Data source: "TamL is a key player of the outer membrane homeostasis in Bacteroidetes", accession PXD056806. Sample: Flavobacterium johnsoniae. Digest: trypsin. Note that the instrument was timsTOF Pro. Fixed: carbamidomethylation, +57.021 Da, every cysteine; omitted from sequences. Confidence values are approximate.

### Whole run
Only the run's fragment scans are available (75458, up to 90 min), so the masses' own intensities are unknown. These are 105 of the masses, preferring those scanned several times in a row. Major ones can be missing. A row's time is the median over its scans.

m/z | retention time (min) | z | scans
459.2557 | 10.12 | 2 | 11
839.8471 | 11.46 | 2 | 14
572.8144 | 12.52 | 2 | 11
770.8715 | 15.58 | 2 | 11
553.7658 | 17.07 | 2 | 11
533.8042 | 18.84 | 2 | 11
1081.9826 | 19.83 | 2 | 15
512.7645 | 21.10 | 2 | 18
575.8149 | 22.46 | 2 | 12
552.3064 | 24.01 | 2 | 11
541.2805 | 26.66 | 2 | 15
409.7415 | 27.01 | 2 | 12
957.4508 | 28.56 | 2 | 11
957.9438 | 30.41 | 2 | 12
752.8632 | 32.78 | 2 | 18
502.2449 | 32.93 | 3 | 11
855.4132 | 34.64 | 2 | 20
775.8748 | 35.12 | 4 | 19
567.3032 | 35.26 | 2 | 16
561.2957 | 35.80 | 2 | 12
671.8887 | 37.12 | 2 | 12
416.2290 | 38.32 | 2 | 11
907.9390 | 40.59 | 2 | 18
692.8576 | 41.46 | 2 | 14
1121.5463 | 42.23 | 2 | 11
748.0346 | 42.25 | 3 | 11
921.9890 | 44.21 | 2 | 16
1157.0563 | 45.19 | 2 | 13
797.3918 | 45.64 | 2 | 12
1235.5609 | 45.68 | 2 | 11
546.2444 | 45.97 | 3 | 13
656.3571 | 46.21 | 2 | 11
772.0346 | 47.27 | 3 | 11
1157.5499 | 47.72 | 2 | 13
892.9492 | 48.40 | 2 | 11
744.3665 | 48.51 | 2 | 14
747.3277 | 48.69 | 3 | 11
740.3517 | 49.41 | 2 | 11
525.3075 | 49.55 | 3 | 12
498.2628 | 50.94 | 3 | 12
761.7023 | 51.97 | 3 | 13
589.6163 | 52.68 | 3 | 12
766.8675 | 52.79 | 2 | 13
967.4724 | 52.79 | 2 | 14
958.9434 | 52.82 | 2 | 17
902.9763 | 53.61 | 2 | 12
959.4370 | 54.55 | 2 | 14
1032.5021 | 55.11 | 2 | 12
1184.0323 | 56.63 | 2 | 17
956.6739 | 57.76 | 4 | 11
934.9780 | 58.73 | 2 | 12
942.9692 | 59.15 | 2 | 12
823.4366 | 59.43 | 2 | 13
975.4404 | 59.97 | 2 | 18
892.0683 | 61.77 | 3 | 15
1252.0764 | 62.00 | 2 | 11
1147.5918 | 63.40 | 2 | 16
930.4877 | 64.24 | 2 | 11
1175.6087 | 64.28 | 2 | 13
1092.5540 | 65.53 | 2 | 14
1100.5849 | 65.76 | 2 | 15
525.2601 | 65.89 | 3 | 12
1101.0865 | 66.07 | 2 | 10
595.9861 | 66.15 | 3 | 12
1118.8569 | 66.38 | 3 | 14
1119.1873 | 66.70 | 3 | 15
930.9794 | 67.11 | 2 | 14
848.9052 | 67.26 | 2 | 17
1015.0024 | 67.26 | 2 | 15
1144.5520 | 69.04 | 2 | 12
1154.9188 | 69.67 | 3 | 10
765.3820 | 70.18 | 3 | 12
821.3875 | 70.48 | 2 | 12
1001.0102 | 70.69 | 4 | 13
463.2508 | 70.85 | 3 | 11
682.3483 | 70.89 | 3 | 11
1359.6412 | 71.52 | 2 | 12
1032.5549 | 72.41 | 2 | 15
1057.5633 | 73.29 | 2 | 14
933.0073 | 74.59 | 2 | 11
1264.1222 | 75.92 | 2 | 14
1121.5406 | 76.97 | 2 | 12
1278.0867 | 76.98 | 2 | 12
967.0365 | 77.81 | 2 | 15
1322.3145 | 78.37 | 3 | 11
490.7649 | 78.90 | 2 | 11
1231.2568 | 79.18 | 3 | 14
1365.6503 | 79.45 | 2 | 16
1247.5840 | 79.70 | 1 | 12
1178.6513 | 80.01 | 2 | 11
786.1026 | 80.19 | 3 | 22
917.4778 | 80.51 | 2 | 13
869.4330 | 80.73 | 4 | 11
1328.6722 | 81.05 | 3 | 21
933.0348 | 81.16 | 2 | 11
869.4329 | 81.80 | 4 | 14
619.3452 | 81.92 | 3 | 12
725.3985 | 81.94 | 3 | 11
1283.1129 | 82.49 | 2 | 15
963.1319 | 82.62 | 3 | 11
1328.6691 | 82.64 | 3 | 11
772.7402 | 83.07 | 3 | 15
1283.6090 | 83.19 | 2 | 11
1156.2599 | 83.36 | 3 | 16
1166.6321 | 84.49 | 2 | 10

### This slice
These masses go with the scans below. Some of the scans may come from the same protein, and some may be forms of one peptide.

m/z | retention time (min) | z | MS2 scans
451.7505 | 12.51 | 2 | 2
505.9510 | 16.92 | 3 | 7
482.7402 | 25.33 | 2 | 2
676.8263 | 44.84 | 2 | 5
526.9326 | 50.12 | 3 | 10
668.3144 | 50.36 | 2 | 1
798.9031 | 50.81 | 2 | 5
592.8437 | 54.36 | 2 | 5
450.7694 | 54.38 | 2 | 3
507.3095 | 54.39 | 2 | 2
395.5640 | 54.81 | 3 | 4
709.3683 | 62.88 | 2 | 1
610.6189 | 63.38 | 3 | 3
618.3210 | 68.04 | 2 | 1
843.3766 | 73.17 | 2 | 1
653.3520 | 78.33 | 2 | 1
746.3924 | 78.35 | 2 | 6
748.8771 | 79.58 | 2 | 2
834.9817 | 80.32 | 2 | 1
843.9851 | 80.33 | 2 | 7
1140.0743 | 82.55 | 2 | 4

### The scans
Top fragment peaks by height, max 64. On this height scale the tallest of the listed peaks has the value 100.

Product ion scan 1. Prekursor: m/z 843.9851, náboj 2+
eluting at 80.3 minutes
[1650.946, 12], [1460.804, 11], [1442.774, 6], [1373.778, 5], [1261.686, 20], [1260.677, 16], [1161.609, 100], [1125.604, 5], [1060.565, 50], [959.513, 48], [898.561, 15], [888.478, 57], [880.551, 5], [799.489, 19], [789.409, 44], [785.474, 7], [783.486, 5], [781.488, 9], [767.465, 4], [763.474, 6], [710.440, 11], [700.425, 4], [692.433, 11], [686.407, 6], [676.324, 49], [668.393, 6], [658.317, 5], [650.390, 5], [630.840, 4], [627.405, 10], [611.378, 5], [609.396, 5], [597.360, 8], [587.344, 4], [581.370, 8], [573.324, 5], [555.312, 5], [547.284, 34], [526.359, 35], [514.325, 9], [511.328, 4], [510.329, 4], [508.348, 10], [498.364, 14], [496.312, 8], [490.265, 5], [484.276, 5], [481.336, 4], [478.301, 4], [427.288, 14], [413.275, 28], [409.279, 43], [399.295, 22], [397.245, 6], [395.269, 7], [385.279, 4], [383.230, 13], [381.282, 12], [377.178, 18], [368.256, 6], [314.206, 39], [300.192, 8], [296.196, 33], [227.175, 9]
Annotation: b2 227.175; b3-H2O 296.196; internal-SLV 300.192; b3 314.206; y3 377.178; a4 399.295; b4-H2O 409.279; internal-LSLV 413.275; b4 427.288; y4 490.265; a5 498.364; b5-H2O 508.348; b5 526.359; y5 547.284; b6-H2O 609.396; b6 627.405; y12++ 630.840; y6-H2O 658.317; y6 676.324; b7-H2O 710.440; b8-H2O 781.488; y7 789.409; b8 799.489; b9-H2O 880.551; y8 888.478; b9 898.561; y9 959.513; y10 1060.565; y11 1161.609; y12 1260.677; y12 isotope 1261.686; y13 1373.778; y14-H2O 1442.774; y14 1460.804
Assignment: ILSLVTTAVIEGLSDR
Confidence in the match: confident
Alternative assignments: none

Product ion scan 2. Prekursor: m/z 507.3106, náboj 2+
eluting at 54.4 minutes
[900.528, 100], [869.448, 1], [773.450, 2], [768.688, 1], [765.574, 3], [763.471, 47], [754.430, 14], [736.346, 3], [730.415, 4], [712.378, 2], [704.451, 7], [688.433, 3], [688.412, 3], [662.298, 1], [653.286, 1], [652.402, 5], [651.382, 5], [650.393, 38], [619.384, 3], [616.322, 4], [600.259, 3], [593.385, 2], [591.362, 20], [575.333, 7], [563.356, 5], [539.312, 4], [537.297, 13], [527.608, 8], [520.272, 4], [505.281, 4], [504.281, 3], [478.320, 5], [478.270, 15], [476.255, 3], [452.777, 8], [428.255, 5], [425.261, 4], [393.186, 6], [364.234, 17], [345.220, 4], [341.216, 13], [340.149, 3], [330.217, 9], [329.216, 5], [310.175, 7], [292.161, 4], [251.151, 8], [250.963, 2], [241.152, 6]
Annotation: b2 251.151; y2 310.175; internal-IIN 341.216; b3 364.234; internal-INLY 504.281; y4-NH3 520.272; y4 537.297; b5 591.362; y5 650.393; b6 704.451; y6 763.471; y7 900.528
Assignment: IHIINLYK
Confidence in the match: confident
Alternative assignments: none

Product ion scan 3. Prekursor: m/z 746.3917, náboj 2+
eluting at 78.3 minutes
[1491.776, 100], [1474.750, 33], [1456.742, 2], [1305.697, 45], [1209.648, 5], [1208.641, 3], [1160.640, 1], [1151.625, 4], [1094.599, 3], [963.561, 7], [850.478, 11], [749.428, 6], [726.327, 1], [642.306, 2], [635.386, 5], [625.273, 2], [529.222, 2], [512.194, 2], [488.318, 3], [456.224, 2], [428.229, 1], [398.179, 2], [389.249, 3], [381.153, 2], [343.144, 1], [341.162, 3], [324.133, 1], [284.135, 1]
Annotation: b2 284.135; b3 341.162; internal-PGGM 343.144; y3 389.249; b4 398.179; internal-PGGML 456.224; y4 488.318; b5 529.222; y5 635.386; b6 642.306; y6 749.428; y7 850.478; y8 963.561; y9 1094.599; y10 1151.625; y11 1208.641; y12 1305.697; parent 1491.776
Assignment: WPGGMLTNFVTIR
Confidence in the match: confident
Alternative assignments: none

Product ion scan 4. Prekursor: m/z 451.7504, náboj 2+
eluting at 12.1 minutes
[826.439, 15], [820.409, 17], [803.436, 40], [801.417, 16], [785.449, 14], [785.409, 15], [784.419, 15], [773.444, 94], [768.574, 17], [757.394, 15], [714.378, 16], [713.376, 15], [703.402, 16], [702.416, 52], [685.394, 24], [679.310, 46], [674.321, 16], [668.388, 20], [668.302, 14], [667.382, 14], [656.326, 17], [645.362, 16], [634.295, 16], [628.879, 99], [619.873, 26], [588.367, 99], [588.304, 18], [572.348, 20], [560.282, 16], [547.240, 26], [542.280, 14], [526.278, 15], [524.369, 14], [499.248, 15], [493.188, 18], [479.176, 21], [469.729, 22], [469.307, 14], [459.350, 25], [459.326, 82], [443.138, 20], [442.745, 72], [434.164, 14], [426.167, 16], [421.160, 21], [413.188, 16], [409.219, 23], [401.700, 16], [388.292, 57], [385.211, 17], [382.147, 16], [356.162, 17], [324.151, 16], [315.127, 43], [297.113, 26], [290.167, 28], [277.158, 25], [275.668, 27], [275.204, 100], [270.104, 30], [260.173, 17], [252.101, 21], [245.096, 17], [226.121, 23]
Annotation: y2 275.204; b3-H2O 297.113; b3 315.127; y3 388.292; parent-H2O++ 442.745; y4 459.326; y5 588.367; y6 702.416; y7 773.444
Assignment: EANEALKK
Confidence in the match: confident
Alternative assignments: none

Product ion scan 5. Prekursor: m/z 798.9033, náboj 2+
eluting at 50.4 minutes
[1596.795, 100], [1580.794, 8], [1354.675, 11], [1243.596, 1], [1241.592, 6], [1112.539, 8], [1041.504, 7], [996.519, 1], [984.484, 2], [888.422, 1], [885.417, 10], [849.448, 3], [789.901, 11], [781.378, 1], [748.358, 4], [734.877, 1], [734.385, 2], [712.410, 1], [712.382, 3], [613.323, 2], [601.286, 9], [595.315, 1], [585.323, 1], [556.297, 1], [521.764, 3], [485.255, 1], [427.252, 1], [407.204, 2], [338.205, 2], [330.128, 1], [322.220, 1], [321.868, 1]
Annotation: b3-H2O 338.205; y3 407.204; internal-LLEA 427.252; b4 485.255; b5 556.297; a6 585.323; b6-H2O 595.315; y5 601.286; b6 613.323; b7 712.382; y13++ 734.385; y6 748.358; parent-H2O++ 789.901; b8 849.448; y7 885.417; y8 984.484; b9 996.519; y9 1041.504; y10 1112.539; y11 1241.592; y12 1354.675; parent 1596.795
Assignment: ELLEAGVHFGHMTR
Confidence in the match: confident
Alternative assignments: none

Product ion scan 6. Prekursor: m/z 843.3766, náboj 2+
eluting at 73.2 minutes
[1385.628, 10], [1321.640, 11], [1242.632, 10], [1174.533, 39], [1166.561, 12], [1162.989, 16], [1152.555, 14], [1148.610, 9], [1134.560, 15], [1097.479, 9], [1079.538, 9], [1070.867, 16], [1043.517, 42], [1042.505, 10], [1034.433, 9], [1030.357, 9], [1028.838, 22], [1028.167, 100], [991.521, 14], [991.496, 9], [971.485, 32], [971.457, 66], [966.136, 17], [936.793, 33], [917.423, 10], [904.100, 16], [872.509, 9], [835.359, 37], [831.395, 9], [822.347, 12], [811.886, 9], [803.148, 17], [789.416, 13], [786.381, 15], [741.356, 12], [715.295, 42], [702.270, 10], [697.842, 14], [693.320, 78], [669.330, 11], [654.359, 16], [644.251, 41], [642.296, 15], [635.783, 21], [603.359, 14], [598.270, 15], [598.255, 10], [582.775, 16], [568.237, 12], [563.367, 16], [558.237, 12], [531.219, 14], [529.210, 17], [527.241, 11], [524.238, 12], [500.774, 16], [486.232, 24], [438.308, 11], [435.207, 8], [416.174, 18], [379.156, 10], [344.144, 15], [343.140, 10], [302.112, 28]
Annotation: b2 302.112; y3 435.207; y7++ 486.232; y4 598.270; y10-NH3++ 635.783; b5 644.251; b6 715.295; y7 971.457; y8 1042.505
Assignment: WDPNMAPYIYMER
Confidence in the match: fairly confident
Alternative assignments: none

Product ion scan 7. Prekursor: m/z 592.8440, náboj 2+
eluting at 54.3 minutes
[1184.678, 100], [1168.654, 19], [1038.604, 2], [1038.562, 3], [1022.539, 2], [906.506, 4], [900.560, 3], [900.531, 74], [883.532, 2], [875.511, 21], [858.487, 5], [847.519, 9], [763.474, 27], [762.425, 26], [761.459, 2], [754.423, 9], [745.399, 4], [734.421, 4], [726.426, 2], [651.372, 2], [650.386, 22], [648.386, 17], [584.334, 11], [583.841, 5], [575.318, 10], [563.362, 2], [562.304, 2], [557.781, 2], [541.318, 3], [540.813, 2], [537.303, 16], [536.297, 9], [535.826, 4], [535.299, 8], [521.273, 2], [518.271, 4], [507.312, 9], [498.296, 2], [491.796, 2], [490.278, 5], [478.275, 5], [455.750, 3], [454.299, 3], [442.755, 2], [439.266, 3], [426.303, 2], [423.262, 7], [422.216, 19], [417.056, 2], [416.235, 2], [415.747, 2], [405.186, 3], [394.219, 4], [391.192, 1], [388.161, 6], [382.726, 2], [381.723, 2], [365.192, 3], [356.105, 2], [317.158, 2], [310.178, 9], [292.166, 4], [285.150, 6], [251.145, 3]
Against scan 2, the neutral mass is about 171.07 Da heavier. Shared peaks include that scan's y2, y4, y5, y6 and y7. Shifted by that mass: scan 2's b2 to 422.216 (b4 here), b3 to 535.299 (b5 here), b5 to 762.425 (b7 here), b6 to 875.511 (b8 here).
Annotation: y2-H2O 292.166; y2 310.178; b7++ 381.723; a4 394.219; b4-NH3 405.186; b4 422.216; y3 423.262; internal-HIIN 478.275; y8++ 507.312; b5-NH3 518.271; b5 535.299; y9++ 535.826; y4 537.303; parent-H2O++ 583.841; parent-NH3++ 584.334; b6 648.386; y5 650.386; b7-NH3 745.399; b7 762.425; y6 763.474; a8 847.519; b8-NH3 858.487; b8 875.511; y7 900.531; b9 1038.562; parent 1184.678
Assignment: NGIHIINLYK
Confidence in the match: confident
Alternative assignments: none

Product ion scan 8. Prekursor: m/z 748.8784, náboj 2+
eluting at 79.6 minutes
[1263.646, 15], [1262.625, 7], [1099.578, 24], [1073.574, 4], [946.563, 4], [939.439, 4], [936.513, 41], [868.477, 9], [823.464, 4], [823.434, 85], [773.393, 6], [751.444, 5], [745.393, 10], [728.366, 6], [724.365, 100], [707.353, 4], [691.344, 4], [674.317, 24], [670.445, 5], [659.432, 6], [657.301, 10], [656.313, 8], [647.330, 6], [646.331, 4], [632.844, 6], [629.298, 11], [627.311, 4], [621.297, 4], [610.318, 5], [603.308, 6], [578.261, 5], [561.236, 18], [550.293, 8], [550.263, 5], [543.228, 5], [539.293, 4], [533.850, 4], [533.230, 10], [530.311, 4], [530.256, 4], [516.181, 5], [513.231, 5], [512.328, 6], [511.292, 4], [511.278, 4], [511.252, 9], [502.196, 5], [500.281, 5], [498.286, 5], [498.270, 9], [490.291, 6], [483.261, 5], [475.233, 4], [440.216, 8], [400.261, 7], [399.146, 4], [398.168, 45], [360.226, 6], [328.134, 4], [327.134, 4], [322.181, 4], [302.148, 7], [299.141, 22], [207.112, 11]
Annotation: a2 207.112; internal-YY 327.134; b3 398.168; internal-YYL 440.216; y4 498.270; b4-H2O 543.228; y9++ 550.293; b4 561.236; internal-PEGFF 578.261; y5 627.311; b5-H2O 656.313; b5 674.317; y6 724.365; a6 745.393; b6 773.393; y7 823.434; y8 936.513; y9 1099.578
Assignment: SFYYLVPEGFFK
Confidence in the match: confident
Alternative assignments: none

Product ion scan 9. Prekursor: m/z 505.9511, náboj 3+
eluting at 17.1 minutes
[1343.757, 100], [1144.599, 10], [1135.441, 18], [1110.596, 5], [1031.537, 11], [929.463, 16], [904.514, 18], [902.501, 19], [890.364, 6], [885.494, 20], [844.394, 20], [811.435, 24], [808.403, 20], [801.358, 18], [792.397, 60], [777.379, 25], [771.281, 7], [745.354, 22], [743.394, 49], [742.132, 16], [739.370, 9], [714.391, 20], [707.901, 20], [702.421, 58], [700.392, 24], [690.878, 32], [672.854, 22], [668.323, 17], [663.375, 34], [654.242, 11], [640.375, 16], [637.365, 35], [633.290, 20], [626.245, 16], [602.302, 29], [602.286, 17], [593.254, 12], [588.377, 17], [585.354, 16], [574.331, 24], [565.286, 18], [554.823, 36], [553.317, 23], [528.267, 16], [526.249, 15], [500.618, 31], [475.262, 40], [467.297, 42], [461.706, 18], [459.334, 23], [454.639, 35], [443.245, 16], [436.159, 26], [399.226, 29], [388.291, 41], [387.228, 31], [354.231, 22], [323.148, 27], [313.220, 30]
Compared with scan 4, this peptide measures about 613.35 Da heavier. Shared peaks include scan 4's y3, y4, y5 and y6.
Annotation: y7++ 387.228; y3 388.291; y8-NH3++ 443.245; y4 459.334; b5-H2O 467.297; y5 588.377; y12-H2O++ 663.375; y6 702.421; y13++ 707.901; b7 743.394; y8 902.501; y9 1031.537; y10 1144.599; y12 1343.757
Assignment: TAAKIEEANEALKK
Confidence in the match: confident
Alternative assignments: none

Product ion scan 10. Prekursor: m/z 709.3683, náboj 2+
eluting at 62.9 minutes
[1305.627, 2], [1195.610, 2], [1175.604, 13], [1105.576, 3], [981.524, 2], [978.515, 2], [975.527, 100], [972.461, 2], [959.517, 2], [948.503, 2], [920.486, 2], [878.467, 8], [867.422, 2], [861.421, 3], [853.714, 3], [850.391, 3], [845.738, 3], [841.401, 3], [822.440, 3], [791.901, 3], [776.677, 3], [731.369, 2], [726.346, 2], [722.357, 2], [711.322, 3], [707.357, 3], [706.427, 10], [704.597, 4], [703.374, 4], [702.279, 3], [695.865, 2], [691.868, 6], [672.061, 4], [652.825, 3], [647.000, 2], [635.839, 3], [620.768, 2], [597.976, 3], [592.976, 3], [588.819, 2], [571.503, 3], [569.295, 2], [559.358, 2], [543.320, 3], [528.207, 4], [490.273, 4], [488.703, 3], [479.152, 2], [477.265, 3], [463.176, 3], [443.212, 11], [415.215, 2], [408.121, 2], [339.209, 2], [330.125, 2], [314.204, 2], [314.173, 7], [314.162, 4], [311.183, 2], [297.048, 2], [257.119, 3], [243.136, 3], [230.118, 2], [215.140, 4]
Annotation: a2 215.140; b2 243.136; b3 314.173; a4 415.215; b4 443.212; y12++ 652.825; b8-H2O 822.440; y9 975.527; y11 1175.604
Assignment: IEAENVLATQMAK
Confidence in the match: leaning
Alternative assignments: none

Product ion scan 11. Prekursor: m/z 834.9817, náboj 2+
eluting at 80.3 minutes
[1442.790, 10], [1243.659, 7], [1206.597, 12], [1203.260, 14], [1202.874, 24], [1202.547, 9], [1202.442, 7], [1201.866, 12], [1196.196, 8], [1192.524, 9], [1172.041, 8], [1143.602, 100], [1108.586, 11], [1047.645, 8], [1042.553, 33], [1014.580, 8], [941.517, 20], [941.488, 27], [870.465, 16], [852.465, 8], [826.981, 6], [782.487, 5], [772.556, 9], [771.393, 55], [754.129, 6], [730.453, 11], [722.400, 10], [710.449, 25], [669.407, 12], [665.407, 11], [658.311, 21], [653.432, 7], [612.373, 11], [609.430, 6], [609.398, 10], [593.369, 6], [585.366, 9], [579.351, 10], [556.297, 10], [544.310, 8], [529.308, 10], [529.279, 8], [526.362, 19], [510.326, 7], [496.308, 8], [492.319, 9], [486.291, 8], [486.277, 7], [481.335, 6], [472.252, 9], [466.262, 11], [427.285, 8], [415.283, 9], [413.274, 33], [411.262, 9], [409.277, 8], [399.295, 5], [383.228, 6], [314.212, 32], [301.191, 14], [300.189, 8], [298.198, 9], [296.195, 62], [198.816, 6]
Compared with scan 1, the neutral mass is about 18.01 Da lighter. The peaks in common include scan 1's b3, b4 and b5. Moved by the same mass: that scan's y4 to 472.252, y5 to 529.279, y6 to 658.311, y7 to 771.393, y8 to 870.465.
Annotation: b3-H2O 296.195; b3 314.212; a4 399.295; b4-H2O 409.277; internal-LSLV 413.274; b4 427.285; y4 472.252; b5 526.362; y5 529.279; b6-H2O 609.398; y6 658.311; b7-H2O 710.449; y7 771.393; y8-H2O 852.465; y8 870.465; y9 941.517; y10 1042.553; y11 1143.602; y14 1442.790
Assignment: ILSLVTTAVIEGLS(-18.01)DR
Confidence in the match: tentative
Alternative assignments: ILSLVTTAVIEGLSD(-18.01)R - doubtful
The site of the modification is ambiguous.

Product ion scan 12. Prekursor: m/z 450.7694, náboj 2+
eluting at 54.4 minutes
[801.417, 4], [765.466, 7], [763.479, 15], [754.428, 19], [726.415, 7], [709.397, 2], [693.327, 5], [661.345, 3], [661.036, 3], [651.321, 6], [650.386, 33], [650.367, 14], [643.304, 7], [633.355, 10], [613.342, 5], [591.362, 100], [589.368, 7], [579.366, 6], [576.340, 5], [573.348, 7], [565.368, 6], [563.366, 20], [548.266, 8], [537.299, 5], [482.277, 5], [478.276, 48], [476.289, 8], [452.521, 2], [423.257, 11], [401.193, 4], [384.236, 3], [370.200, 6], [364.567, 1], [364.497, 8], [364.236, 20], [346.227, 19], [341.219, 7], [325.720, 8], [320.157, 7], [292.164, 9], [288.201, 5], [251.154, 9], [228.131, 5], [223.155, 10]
Relative to scan 2, this peptide measures about 113.08 Da lighter. Recurring here: scan 2's y4, y5 and y6. Moved by the same mass: that scan's b3 to 251.154 (b2 here), b5 to 478.276 (b4 here), b6 to 591.362 (b5 here).
Annotation: a2 223.155; b2 251.154; y2-H2O 292.164; internal-IIN 341.219; b3-H2O 346.227; b3 364.236; y3 423.257; b4 478.276; y4 537.299; a5 563.366; b5-H2O 573.348; b5 591.362; y5-NH3 633.355; y5 650.386; b6 754.428; y6 763.479
Assignment: HIINLYK
Confidence in the match: confident
Alternative assignments: none

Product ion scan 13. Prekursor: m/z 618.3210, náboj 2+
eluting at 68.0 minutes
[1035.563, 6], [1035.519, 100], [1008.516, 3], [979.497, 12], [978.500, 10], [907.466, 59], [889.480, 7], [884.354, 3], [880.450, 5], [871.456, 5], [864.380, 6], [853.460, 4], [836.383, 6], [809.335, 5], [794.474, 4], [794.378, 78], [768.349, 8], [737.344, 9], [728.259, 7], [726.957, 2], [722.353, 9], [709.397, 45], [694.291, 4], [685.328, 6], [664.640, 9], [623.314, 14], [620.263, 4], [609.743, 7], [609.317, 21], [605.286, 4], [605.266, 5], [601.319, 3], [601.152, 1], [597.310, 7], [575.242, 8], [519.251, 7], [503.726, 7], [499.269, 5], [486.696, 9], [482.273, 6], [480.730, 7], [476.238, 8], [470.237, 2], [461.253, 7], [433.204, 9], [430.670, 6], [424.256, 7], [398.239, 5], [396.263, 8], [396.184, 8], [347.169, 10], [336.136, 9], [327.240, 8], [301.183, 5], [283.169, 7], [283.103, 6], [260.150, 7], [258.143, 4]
Annotation: b3 258.143; y3 347.169; b5-H2O 424.256; parent-H2O++ 609.317; y5 623.314; y6 737.344; y7 794.378; b9-H2O 871.456; b9 889.480; y8 907.466; y9 978.500; y10 1035.519
Assignment: SIGAIGNYIGDR
Confidence in the match: confident
Alternative assignments: none

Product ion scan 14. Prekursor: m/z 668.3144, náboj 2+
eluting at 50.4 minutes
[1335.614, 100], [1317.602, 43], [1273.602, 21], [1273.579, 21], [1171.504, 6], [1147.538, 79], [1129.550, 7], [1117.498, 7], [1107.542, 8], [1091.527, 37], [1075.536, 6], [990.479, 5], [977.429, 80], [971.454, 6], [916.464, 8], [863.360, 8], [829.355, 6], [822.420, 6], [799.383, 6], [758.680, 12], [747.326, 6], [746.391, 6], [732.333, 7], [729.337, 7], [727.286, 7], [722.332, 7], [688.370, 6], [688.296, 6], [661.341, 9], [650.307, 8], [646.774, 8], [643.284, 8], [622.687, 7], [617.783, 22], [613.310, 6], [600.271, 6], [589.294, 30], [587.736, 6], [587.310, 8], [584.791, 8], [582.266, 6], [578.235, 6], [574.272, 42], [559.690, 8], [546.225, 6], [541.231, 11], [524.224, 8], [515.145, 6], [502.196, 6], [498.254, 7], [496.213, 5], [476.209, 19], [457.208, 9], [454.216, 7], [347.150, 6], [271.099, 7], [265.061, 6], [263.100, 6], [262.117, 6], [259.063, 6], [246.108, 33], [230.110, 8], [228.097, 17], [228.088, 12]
Annotation: b3-H2O 228.097; b3 246.108; y4 476.209; y11++ 574.272; y5 589.294; y12++ 617.783; b8 747.326; b10-H2O 971.454; y9 977.429; y11 1147.538; parent 1335.614
Assignment: TSGLN(-17.03)GSFIEGDR
Confidence in the match: leaning
Alternative assignments: none

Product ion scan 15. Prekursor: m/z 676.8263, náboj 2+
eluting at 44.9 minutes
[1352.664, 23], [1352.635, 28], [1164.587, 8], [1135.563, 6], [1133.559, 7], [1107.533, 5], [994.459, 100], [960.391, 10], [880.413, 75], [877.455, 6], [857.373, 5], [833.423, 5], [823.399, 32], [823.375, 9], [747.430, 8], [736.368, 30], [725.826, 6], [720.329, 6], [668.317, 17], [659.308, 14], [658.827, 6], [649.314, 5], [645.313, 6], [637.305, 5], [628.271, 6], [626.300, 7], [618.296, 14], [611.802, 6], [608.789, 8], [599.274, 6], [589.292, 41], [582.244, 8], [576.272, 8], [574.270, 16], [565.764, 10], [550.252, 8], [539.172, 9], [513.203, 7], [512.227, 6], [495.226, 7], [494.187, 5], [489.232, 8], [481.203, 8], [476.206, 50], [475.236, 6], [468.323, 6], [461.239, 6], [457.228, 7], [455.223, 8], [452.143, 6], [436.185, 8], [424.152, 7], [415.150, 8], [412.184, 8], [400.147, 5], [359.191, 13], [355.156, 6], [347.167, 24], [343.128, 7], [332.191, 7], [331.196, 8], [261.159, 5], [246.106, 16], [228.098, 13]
Annotation: b3-H2O 228.098; b3 246.106; internal-FI 261.159; a4 331.196; y3 347.167; b4 359.191; b5-H2O 455.223; y4 476.206; y11-NH3++ 574.270; y5 589.292; b7-H2O 599.274; y12++ 626.300; parent-NH3++ 668.317; y6 736.368; y7 823.399; b9 877.455; y8 880.413; y9 994.459; y10 1107.533; y11 1164.587; parent 1352.635
Assignment: TSGLNGSFIEGDR
Confidence in the match: confident
Alternative assignments: none

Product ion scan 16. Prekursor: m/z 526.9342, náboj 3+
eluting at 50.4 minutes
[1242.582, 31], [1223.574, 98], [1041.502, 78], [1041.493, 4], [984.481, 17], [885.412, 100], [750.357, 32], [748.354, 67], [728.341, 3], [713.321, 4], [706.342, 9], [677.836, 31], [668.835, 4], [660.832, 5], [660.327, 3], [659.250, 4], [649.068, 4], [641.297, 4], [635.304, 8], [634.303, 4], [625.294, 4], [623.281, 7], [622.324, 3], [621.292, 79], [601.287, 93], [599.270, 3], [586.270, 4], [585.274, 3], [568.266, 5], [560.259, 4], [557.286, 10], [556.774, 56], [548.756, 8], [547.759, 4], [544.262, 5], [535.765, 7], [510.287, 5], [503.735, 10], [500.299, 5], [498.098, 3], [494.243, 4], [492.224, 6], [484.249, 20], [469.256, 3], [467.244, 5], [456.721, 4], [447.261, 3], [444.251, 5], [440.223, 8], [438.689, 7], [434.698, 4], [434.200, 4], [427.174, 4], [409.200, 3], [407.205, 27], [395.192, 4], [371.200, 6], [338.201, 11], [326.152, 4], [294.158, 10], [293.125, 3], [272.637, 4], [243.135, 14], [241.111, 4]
Compared with scan 5, the neutral mass is about 18.01 Da lighter. Recurring here: scan 5's y3, y5, y6, y7, y8 and y9. Shifted by that mass: that scan's b4 to 467.244.
Annotation: internal-LE 243.135; y4++ 272.637; internal-GVH 294.158; y3 407.205; internal-GHMT 427.174; y7-H2O++ 434.200; y7-NH3++ 434.698; b4 467.244; y4 544.262; y10++ 556.774; y5 601.287; y11++ 621.292; y12-H2O++ 668.835; y12++ 677.836; y6 748.354; y7 885.412; y8 984.481; y9 1041.502; y11-H2O 1223.574
Assignment: E(-18.01)LLEAGVHFGHMTR
Confidence in the match: leaning
Alternative assignments: none

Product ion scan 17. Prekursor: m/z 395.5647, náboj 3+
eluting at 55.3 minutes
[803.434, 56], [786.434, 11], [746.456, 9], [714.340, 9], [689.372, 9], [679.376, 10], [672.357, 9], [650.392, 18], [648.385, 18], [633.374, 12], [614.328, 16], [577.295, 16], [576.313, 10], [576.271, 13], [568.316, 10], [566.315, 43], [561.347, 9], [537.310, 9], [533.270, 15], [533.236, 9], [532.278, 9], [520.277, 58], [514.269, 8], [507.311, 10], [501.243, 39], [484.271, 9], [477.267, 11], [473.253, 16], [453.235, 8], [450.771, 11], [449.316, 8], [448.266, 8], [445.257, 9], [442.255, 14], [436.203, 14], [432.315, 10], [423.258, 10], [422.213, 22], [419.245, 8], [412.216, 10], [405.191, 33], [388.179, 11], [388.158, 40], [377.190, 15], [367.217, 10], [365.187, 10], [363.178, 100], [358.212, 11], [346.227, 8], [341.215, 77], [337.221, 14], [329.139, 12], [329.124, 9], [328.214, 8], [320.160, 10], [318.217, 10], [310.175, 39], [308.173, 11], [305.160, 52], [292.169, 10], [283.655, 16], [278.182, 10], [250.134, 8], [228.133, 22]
The same neutral mass as scan 7, in a different charge state. Shared peaks include that scan's b4, b6, y2, y3, y4, y5 and y8++.
Annotation: y2-H2O 292.169; internal-GIH 308.173; y2 310.175; b4-NH3 405.191; b4 422.213; y3 423.258; y7-NH3++ 442.255; y7++ 450.771; y8++ 507.311; y4-NH3 520.277; y4 537.310; b6 648.385; y5 650.392; y6-NH3 746.456
Assignment: NGIHIINLYK
Confidence in the match: confident
Alternative assignments: none

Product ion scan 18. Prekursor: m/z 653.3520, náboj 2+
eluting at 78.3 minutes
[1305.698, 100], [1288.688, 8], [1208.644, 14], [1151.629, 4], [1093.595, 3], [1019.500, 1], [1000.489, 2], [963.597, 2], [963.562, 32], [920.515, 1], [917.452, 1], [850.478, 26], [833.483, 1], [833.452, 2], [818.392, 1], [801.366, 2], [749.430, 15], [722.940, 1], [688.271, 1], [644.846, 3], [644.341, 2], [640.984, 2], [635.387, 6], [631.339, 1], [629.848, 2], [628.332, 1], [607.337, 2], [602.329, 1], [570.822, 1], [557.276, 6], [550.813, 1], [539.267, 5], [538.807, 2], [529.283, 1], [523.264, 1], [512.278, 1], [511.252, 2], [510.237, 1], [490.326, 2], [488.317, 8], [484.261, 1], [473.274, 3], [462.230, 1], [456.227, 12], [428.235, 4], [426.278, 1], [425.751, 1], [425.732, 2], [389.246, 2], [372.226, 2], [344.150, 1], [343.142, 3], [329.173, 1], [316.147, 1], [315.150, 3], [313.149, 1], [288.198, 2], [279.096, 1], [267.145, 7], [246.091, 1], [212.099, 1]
Compared with scan 3, this peptide measures about 186.08 Da lighter. The peaks in common include scan 3's y3, y4, y5, y6, y7, y8, y10 and y11. Shifted by that mass: scan 3's b4 to 212.099 (b3 here), b5 to 343.142 (b4 here), b6 to 456.227 (b5 here).
Annotation: b3 212.099; internal-GGM 246.091; y2 288.198; a4 315.150; b4 343.142; y3-NH3 372.226; y3 389.246; a5 428.235; b5 456.227; y8-H2O++ 473.274; y4 488.317; a6 529.283; y9-H2O++ 538.807; b6-H2O 539.267; b6 557.276; y5 635.387; parent-H2O++ 644.341; parent-NH3++ 644.846; y6 749.430; b8-NH3 801.366; b8 818.392; y7-NH3 833.452; y7 850.478; b9 917.452; y8 963.562; b10-H2O 1000.489; y10 1151.629; y11 1208.644; parent 1305.698
Assignment: PGGMLTNFVTIR
Confidence in the match: confident
Alternative assignments: none

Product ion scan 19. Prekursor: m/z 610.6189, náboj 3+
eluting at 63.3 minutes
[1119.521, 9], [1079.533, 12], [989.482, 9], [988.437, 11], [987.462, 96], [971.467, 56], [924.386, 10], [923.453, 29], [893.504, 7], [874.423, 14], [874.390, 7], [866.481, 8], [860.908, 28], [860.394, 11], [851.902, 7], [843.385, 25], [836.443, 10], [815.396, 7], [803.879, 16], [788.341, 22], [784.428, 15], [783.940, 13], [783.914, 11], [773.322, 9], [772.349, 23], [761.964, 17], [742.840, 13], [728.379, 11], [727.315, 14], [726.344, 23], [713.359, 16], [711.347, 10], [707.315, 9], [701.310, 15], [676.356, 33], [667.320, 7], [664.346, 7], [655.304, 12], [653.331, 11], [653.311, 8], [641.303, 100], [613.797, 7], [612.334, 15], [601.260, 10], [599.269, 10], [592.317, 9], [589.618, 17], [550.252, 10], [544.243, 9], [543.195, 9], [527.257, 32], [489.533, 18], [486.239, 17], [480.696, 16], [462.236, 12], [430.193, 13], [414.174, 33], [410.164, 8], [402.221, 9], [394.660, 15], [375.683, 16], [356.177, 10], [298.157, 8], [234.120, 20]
Compared with scan 6, the neutral mass is about 144.10 Da heavier. The peaks in common include scan 6's y7 and y7++. Shifted by that mass: scan 6's b5 to 788.341 (b6 here).
Annotation: b2-NH3 298.157; y5++ 356.177; a3 402.221; b7++ 430.193; y7++ 486.239; b4 527.257; b5 641.303; y5 711.347; b6 788.341; y6 874.423; y7 971.467
Assignment: KWDPNM(+15.99)APYIYMER
Confidence in the match: fairly confident
Alternative assignments: none

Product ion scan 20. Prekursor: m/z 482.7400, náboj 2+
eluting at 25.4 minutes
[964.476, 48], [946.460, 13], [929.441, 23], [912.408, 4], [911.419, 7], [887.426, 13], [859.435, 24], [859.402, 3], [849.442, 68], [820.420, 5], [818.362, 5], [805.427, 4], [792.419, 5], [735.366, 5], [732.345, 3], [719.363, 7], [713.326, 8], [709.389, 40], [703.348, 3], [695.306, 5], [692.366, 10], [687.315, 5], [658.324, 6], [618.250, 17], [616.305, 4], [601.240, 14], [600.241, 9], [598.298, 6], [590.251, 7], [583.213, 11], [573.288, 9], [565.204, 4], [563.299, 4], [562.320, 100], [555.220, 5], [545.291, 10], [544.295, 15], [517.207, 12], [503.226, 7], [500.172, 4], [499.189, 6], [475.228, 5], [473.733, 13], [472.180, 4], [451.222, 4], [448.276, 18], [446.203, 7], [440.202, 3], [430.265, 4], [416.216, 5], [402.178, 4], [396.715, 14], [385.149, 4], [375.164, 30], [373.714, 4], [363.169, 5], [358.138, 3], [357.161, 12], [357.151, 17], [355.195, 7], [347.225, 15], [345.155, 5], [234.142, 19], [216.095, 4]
Annotation: y2 234.142; internal-T(-18.01)FN 345.155; y3 347.225; y6++ 355.195; b4-H2O 385.149; y7++ 396.715; internal-GT(-18.01)FN 402.178; y8-H2O++ 416.216; y4-H2O 430.265; internal-T(-18.01)FNT 446.203; y4 448.276; parent-H2O++ 473.733; b5-H2O 499.189; b5-NH3 500.172; b5 517.207; y5-NH3 545.291; y5 562.320; a6 590.251; b6-H2O 600.241; b6 618.250; y6-NH3 692.366; y6 709.389; b7-H2O 713.326; y7 792.419; b8 818.362; y8 849.442; parent 964.476
Assignment: DGT(-18.01)FNTLSK
Confidence in the match: fairly confident
Alternative assignments: none

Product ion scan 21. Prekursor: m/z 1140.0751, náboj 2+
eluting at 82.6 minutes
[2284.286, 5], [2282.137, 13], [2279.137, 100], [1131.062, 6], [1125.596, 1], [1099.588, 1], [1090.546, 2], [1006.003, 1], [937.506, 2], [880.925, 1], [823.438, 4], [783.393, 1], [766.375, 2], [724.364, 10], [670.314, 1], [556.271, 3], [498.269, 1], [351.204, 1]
Against scan 8, the neutral mass is about 782.39 Da heavier. Shared peaks include scan 8's y4, y6, y7 and y9.
Annotation: y4 498.269; b6 556.271; b7 670.314; y6 724.364; b8-NH3 766.375; b8 783.393; y7 823.438; y9 1099.588; parent-H2O++ 1131.062; parent 2279.137
Assignment: TPANTANLSFYYLVPEGFFK
Confidence in the match: fairly confident
Alternative assignments: none

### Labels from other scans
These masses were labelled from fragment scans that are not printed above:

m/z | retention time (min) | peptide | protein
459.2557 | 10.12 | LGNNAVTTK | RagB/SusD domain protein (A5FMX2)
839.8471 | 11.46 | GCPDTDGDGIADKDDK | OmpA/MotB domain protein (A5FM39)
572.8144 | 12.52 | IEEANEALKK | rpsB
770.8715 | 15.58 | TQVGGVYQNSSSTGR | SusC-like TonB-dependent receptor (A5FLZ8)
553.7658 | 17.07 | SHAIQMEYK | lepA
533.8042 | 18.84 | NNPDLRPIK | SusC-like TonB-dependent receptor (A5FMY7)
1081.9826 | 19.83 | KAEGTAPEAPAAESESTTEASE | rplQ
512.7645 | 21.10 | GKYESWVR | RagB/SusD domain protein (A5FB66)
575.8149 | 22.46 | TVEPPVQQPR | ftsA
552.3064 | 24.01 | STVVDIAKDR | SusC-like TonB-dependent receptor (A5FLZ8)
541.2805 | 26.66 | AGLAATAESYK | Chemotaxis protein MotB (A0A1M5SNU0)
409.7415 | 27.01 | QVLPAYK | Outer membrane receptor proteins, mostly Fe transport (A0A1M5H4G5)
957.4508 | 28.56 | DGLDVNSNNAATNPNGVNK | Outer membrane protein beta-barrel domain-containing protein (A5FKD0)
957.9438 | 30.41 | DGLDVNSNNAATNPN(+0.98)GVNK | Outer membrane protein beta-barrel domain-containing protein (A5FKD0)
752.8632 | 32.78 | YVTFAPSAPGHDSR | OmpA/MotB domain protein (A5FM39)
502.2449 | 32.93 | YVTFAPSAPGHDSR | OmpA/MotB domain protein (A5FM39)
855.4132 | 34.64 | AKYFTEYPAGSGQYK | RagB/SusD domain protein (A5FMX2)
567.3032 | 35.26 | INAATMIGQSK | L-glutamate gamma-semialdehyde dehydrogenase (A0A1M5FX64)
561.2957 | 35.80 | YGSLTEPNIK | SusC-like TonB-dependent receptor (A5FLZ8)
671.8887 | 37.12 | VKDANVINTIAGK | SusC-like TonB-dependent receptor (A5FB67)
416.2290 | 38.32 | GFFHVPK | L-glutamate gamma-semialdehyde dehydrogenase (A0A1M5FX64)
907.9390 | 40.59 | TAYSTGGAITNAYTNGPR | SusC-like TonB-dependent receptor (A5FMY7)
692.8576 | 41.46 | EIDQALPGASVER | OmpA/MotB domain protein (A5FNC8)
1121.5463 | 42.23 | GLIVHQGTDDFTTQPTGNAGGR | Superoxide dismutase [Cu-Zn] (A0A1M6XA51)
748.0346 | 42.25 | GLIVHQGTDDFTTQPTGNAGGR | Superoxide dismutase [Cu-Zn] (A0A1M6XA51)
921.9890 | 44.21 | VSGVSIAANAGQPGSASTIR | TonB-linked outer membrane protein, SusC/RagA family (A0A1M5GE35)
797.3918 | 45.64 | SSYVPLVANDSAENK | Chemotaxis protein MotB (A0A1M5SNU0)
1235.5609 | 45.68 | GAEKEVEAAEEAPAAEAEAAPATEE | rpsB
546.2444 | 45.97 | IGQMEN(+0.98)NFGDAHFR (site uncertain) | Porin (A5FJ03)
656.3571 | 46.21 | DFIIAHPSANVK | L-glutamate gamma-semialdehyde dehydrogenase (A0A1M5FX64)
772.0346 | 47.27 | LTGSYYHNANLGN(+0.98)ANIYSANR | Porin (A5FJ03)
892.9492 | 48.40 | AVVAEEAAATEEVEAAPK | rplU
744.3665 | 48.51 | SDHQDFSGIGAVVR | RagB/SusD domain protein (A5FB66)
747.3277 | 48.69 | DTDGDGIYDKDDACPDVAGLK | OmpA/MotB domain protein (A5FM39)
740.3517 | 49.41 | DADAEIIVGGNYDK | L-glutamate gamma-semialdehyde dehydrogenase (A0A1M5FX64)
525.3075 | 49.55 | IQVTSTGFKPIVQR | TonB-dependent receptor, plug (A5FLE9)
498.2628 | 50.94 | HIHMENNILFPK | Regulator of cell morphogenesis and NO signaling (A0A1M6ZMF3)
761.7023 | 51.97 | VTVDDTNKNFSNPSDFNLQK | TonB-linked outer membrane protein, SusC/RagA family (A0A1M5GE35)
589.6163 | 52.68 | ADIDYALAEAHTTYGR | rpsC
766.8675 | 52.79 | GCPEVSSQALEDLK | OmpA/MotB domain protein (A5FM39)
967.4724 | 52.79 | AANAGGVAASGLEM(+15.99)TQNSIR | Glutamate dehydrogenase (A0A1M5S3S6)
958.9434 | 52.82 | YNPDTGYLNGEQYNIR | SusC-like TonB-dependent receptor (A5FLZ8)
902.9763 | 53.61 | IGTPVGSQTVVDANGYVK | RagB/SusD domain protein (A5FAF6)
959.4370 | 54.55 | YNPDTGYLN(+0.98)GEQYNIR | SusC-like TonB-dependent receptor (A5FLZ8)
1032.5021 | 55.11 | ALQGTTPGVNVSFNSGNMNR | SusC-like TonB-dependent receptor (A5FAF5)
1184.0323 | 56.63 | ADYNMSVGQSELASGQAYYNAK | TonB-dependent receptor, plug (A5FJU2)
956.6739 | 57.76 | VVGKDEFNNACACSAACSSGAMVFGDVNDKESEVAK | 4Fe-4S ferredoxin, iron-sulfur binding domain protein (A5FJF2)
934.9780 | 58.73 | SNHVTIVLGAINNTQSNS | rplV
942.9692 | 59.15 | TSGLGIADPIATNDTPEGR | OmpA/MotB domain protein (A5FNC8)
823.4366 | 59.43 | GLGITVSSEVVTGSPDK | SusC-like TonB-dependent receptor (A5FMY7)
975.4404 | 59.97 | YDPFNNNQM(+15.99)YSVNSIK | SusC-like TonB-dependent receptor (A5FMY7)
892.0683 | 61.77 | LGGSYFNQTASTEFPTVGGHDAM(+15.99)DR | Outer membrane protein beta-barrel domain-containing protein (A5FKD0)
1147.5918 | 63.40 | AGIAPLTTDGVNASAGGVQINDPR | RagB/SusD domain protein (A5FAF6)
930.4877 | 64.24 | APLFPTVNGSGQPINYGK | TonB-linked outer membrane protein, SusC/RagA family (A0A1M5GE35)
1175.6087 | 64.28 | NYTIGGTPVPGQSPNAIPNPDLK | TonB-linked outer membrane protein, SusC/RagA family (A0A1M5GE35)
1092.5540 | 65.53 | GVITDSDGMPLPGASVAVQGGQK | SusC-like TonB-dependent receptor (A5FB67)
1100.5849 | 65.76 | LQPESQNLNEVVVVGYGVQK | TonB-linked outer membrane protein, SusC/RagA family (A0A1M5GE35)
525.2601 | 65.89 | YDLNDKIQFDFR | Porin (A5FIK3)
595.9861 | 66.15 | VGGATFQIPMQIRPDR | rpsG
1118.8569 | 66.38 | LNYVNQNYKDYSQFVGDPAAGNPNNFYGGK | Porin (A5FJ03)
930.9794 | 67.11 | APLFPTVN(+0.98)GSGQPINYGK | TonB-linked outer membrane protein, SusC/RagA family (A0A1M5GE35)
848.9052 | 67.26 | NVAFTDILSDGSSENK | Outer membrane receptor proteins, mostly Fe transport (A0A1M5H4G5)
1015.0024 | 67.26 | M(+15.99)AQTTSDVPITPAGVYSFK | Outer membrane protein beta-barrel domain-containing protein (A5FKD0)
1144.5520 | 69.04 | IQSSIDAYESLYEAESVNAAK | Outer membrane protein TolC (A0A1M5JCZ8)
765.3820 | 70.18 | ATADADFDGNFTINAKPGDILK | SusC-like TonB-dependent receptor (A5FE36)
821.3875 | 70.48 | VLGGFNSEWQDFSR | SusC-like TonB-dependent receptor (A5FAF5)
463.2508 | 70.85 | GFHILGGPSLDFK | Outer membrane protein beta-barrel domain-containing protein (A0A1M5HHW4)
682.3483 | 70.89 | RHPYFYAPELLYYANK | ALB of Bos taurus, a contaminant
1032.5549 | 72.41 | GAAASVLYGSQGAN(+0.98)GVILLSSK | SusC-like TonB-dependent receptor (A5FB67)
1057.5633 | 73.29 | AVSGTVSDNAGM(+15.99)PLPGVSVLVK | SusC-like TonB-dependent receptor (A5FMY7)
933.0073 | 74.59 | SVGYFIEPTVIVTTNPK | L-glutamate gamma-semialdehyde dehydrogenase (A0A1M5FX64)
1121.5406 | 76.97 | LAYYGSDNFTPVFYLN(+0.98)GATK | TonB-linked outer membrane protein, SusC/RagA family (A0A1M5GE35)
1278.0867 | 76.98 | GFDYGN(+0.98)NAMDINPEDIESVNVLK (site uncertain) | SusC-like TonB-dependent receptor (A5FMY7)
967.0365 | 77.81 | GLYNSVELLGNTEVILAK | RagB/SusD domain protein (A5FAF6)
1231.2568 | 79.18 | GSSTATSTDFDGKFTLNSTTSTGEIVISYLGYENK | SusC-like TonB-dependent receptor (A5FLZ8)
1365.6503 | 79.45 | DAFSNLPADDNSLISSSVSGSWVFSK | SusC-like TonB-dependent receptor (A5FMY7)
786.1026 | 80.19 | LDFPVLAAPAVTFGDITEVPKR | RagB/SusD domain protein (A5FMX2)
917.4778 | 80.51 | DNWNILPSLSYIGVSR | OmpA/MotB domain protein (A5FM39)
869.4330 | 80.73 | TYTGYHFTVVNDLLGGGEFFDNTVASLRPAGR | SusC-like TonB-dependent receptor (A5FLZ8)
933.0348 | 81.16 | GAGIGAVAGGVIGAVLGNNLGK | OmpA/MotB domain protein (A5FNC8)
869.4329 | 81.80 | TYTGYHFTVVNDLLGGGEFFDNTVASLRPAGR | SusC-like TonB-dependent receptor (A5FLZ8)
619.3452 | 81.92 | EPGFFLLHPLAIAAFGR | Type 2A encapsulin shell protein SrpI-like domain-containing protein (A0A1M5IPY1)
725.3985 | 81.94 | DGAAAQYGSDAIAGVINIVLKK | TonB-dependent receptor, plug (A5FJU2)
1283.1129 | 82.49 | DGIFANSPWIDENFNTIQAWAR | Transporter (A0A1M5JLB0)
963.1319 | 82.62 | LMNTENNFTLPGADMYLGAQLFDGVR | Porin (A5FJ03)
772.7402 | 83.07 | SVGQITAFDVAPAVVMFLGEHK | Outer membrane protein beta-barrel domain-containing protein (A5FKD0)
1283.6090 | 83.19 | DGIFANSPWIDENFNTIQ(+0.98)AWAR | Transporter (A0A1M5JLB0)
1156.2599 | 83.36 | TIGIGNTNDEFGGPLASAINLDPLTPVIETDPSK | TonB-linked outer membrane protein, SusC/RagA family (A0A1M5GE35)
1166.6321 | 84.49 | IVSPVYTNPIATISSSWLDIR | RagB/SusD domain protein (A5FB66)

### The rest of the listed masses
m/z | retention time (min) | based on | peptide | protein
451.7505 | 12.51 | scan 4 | EANEALKK | rpsB
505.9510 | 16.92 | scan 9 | TAAKIEEANEALKK | rpsB
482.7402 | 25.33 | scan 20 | DGT(-18.01)FNTLSK | rpsB
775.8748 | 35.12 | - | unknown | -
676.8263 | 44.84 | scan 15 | TSGLNGSFIEGDR | TonB-dependent siderophore receptor (A5FHK7)
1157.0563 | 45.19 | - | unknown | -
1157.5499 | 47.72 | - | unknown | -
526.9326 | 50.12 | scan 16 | E(-18.01)LLEAGVHFGHMTR (uncertain) | rpsB, if the peptide is right
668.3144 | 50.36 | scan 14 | TSGLN(-17.03)GSFIEGDR (uncertain) | TonB-dependent siderophore receptor (A5FHK7), if the peptide is right
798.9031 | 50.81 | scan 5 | ELLEAGVHFGHMTR | rpsB
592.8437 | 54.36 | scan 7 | NGIHIINLYK | rpsB
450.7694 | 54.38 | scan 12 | HIINLYK | rpsB
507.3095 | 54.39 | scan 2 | IHIINLYK | rpsB
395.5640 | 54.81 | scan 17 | NGIHIINLYK | rpsB
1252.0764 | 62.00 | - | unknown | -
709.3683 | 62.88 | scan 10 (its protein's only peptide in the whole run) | IEAENVLATQMAK (uncertain) | Uncharacterized AAA domain-containing protein ycf46 (A5FIH7), if the peptide is right (rests on one peptide)
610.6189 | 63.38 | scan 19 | KWDPNM(+15.99)APYIYMER | rpsB
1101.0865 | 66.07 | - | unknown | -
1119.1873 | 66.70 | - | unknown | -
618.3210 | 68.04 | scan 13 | SIGAIGNYIGDR | TonB-dependent siderophore receptor (A5FHK7)
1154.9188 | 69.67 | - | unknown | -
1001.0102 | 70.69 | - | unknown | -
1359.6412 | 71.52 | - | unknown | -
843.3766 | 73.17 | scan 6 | WDPNMAPYIYMER | rpsB
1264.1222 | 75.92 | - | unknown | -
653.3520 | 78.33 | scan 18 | PGGMLTNFVTIR | rpsB
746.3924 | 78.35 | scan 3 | WPGGMLTNFVTIR | rpsB
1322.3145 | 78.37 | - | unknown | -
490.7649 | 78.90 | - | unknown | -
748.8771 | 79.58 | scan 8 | SFYYLVPEGFFK | TonB-dependent siderophore receptor (A5FHK7)
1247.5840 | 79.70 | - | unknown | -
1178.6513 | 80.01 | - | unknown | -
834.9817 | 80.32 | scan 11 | ILSLVTTAVIEGLS(-18.01)DR (site uncertain) | rpsB
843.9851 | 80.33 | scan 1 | ILSLVTTAVIEGLSDR | rpsB
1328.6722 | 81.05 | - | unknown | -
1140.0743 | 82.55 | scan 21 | TPANTANLSFYYLVPEGFFK | TonB-dependent siderophore receptor (A5FHK7)
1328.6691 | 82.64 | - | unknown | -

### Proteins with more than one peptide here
- Scans 1, 2, 3, 4, 5, 6, 7, 9, 11, 12, 17, 18, 19 and 20: 12 peptides of Small ribosomal subunit protein uS2 (rpsB, A5FJG9). These scans cover residues 9-60, 97-109, 124-132 and 214-229 of its 254 residues. Scan 16 may belong here too.
- Scans 8, 13, 15 and 21: 4 peptides of TonB-dependent siderophore receptor (Fjoh_2280, A5FHK7). These scans cover residues 611-623, 627-646 and 649-660 of its 742 residues. Scan 14 may belong here too.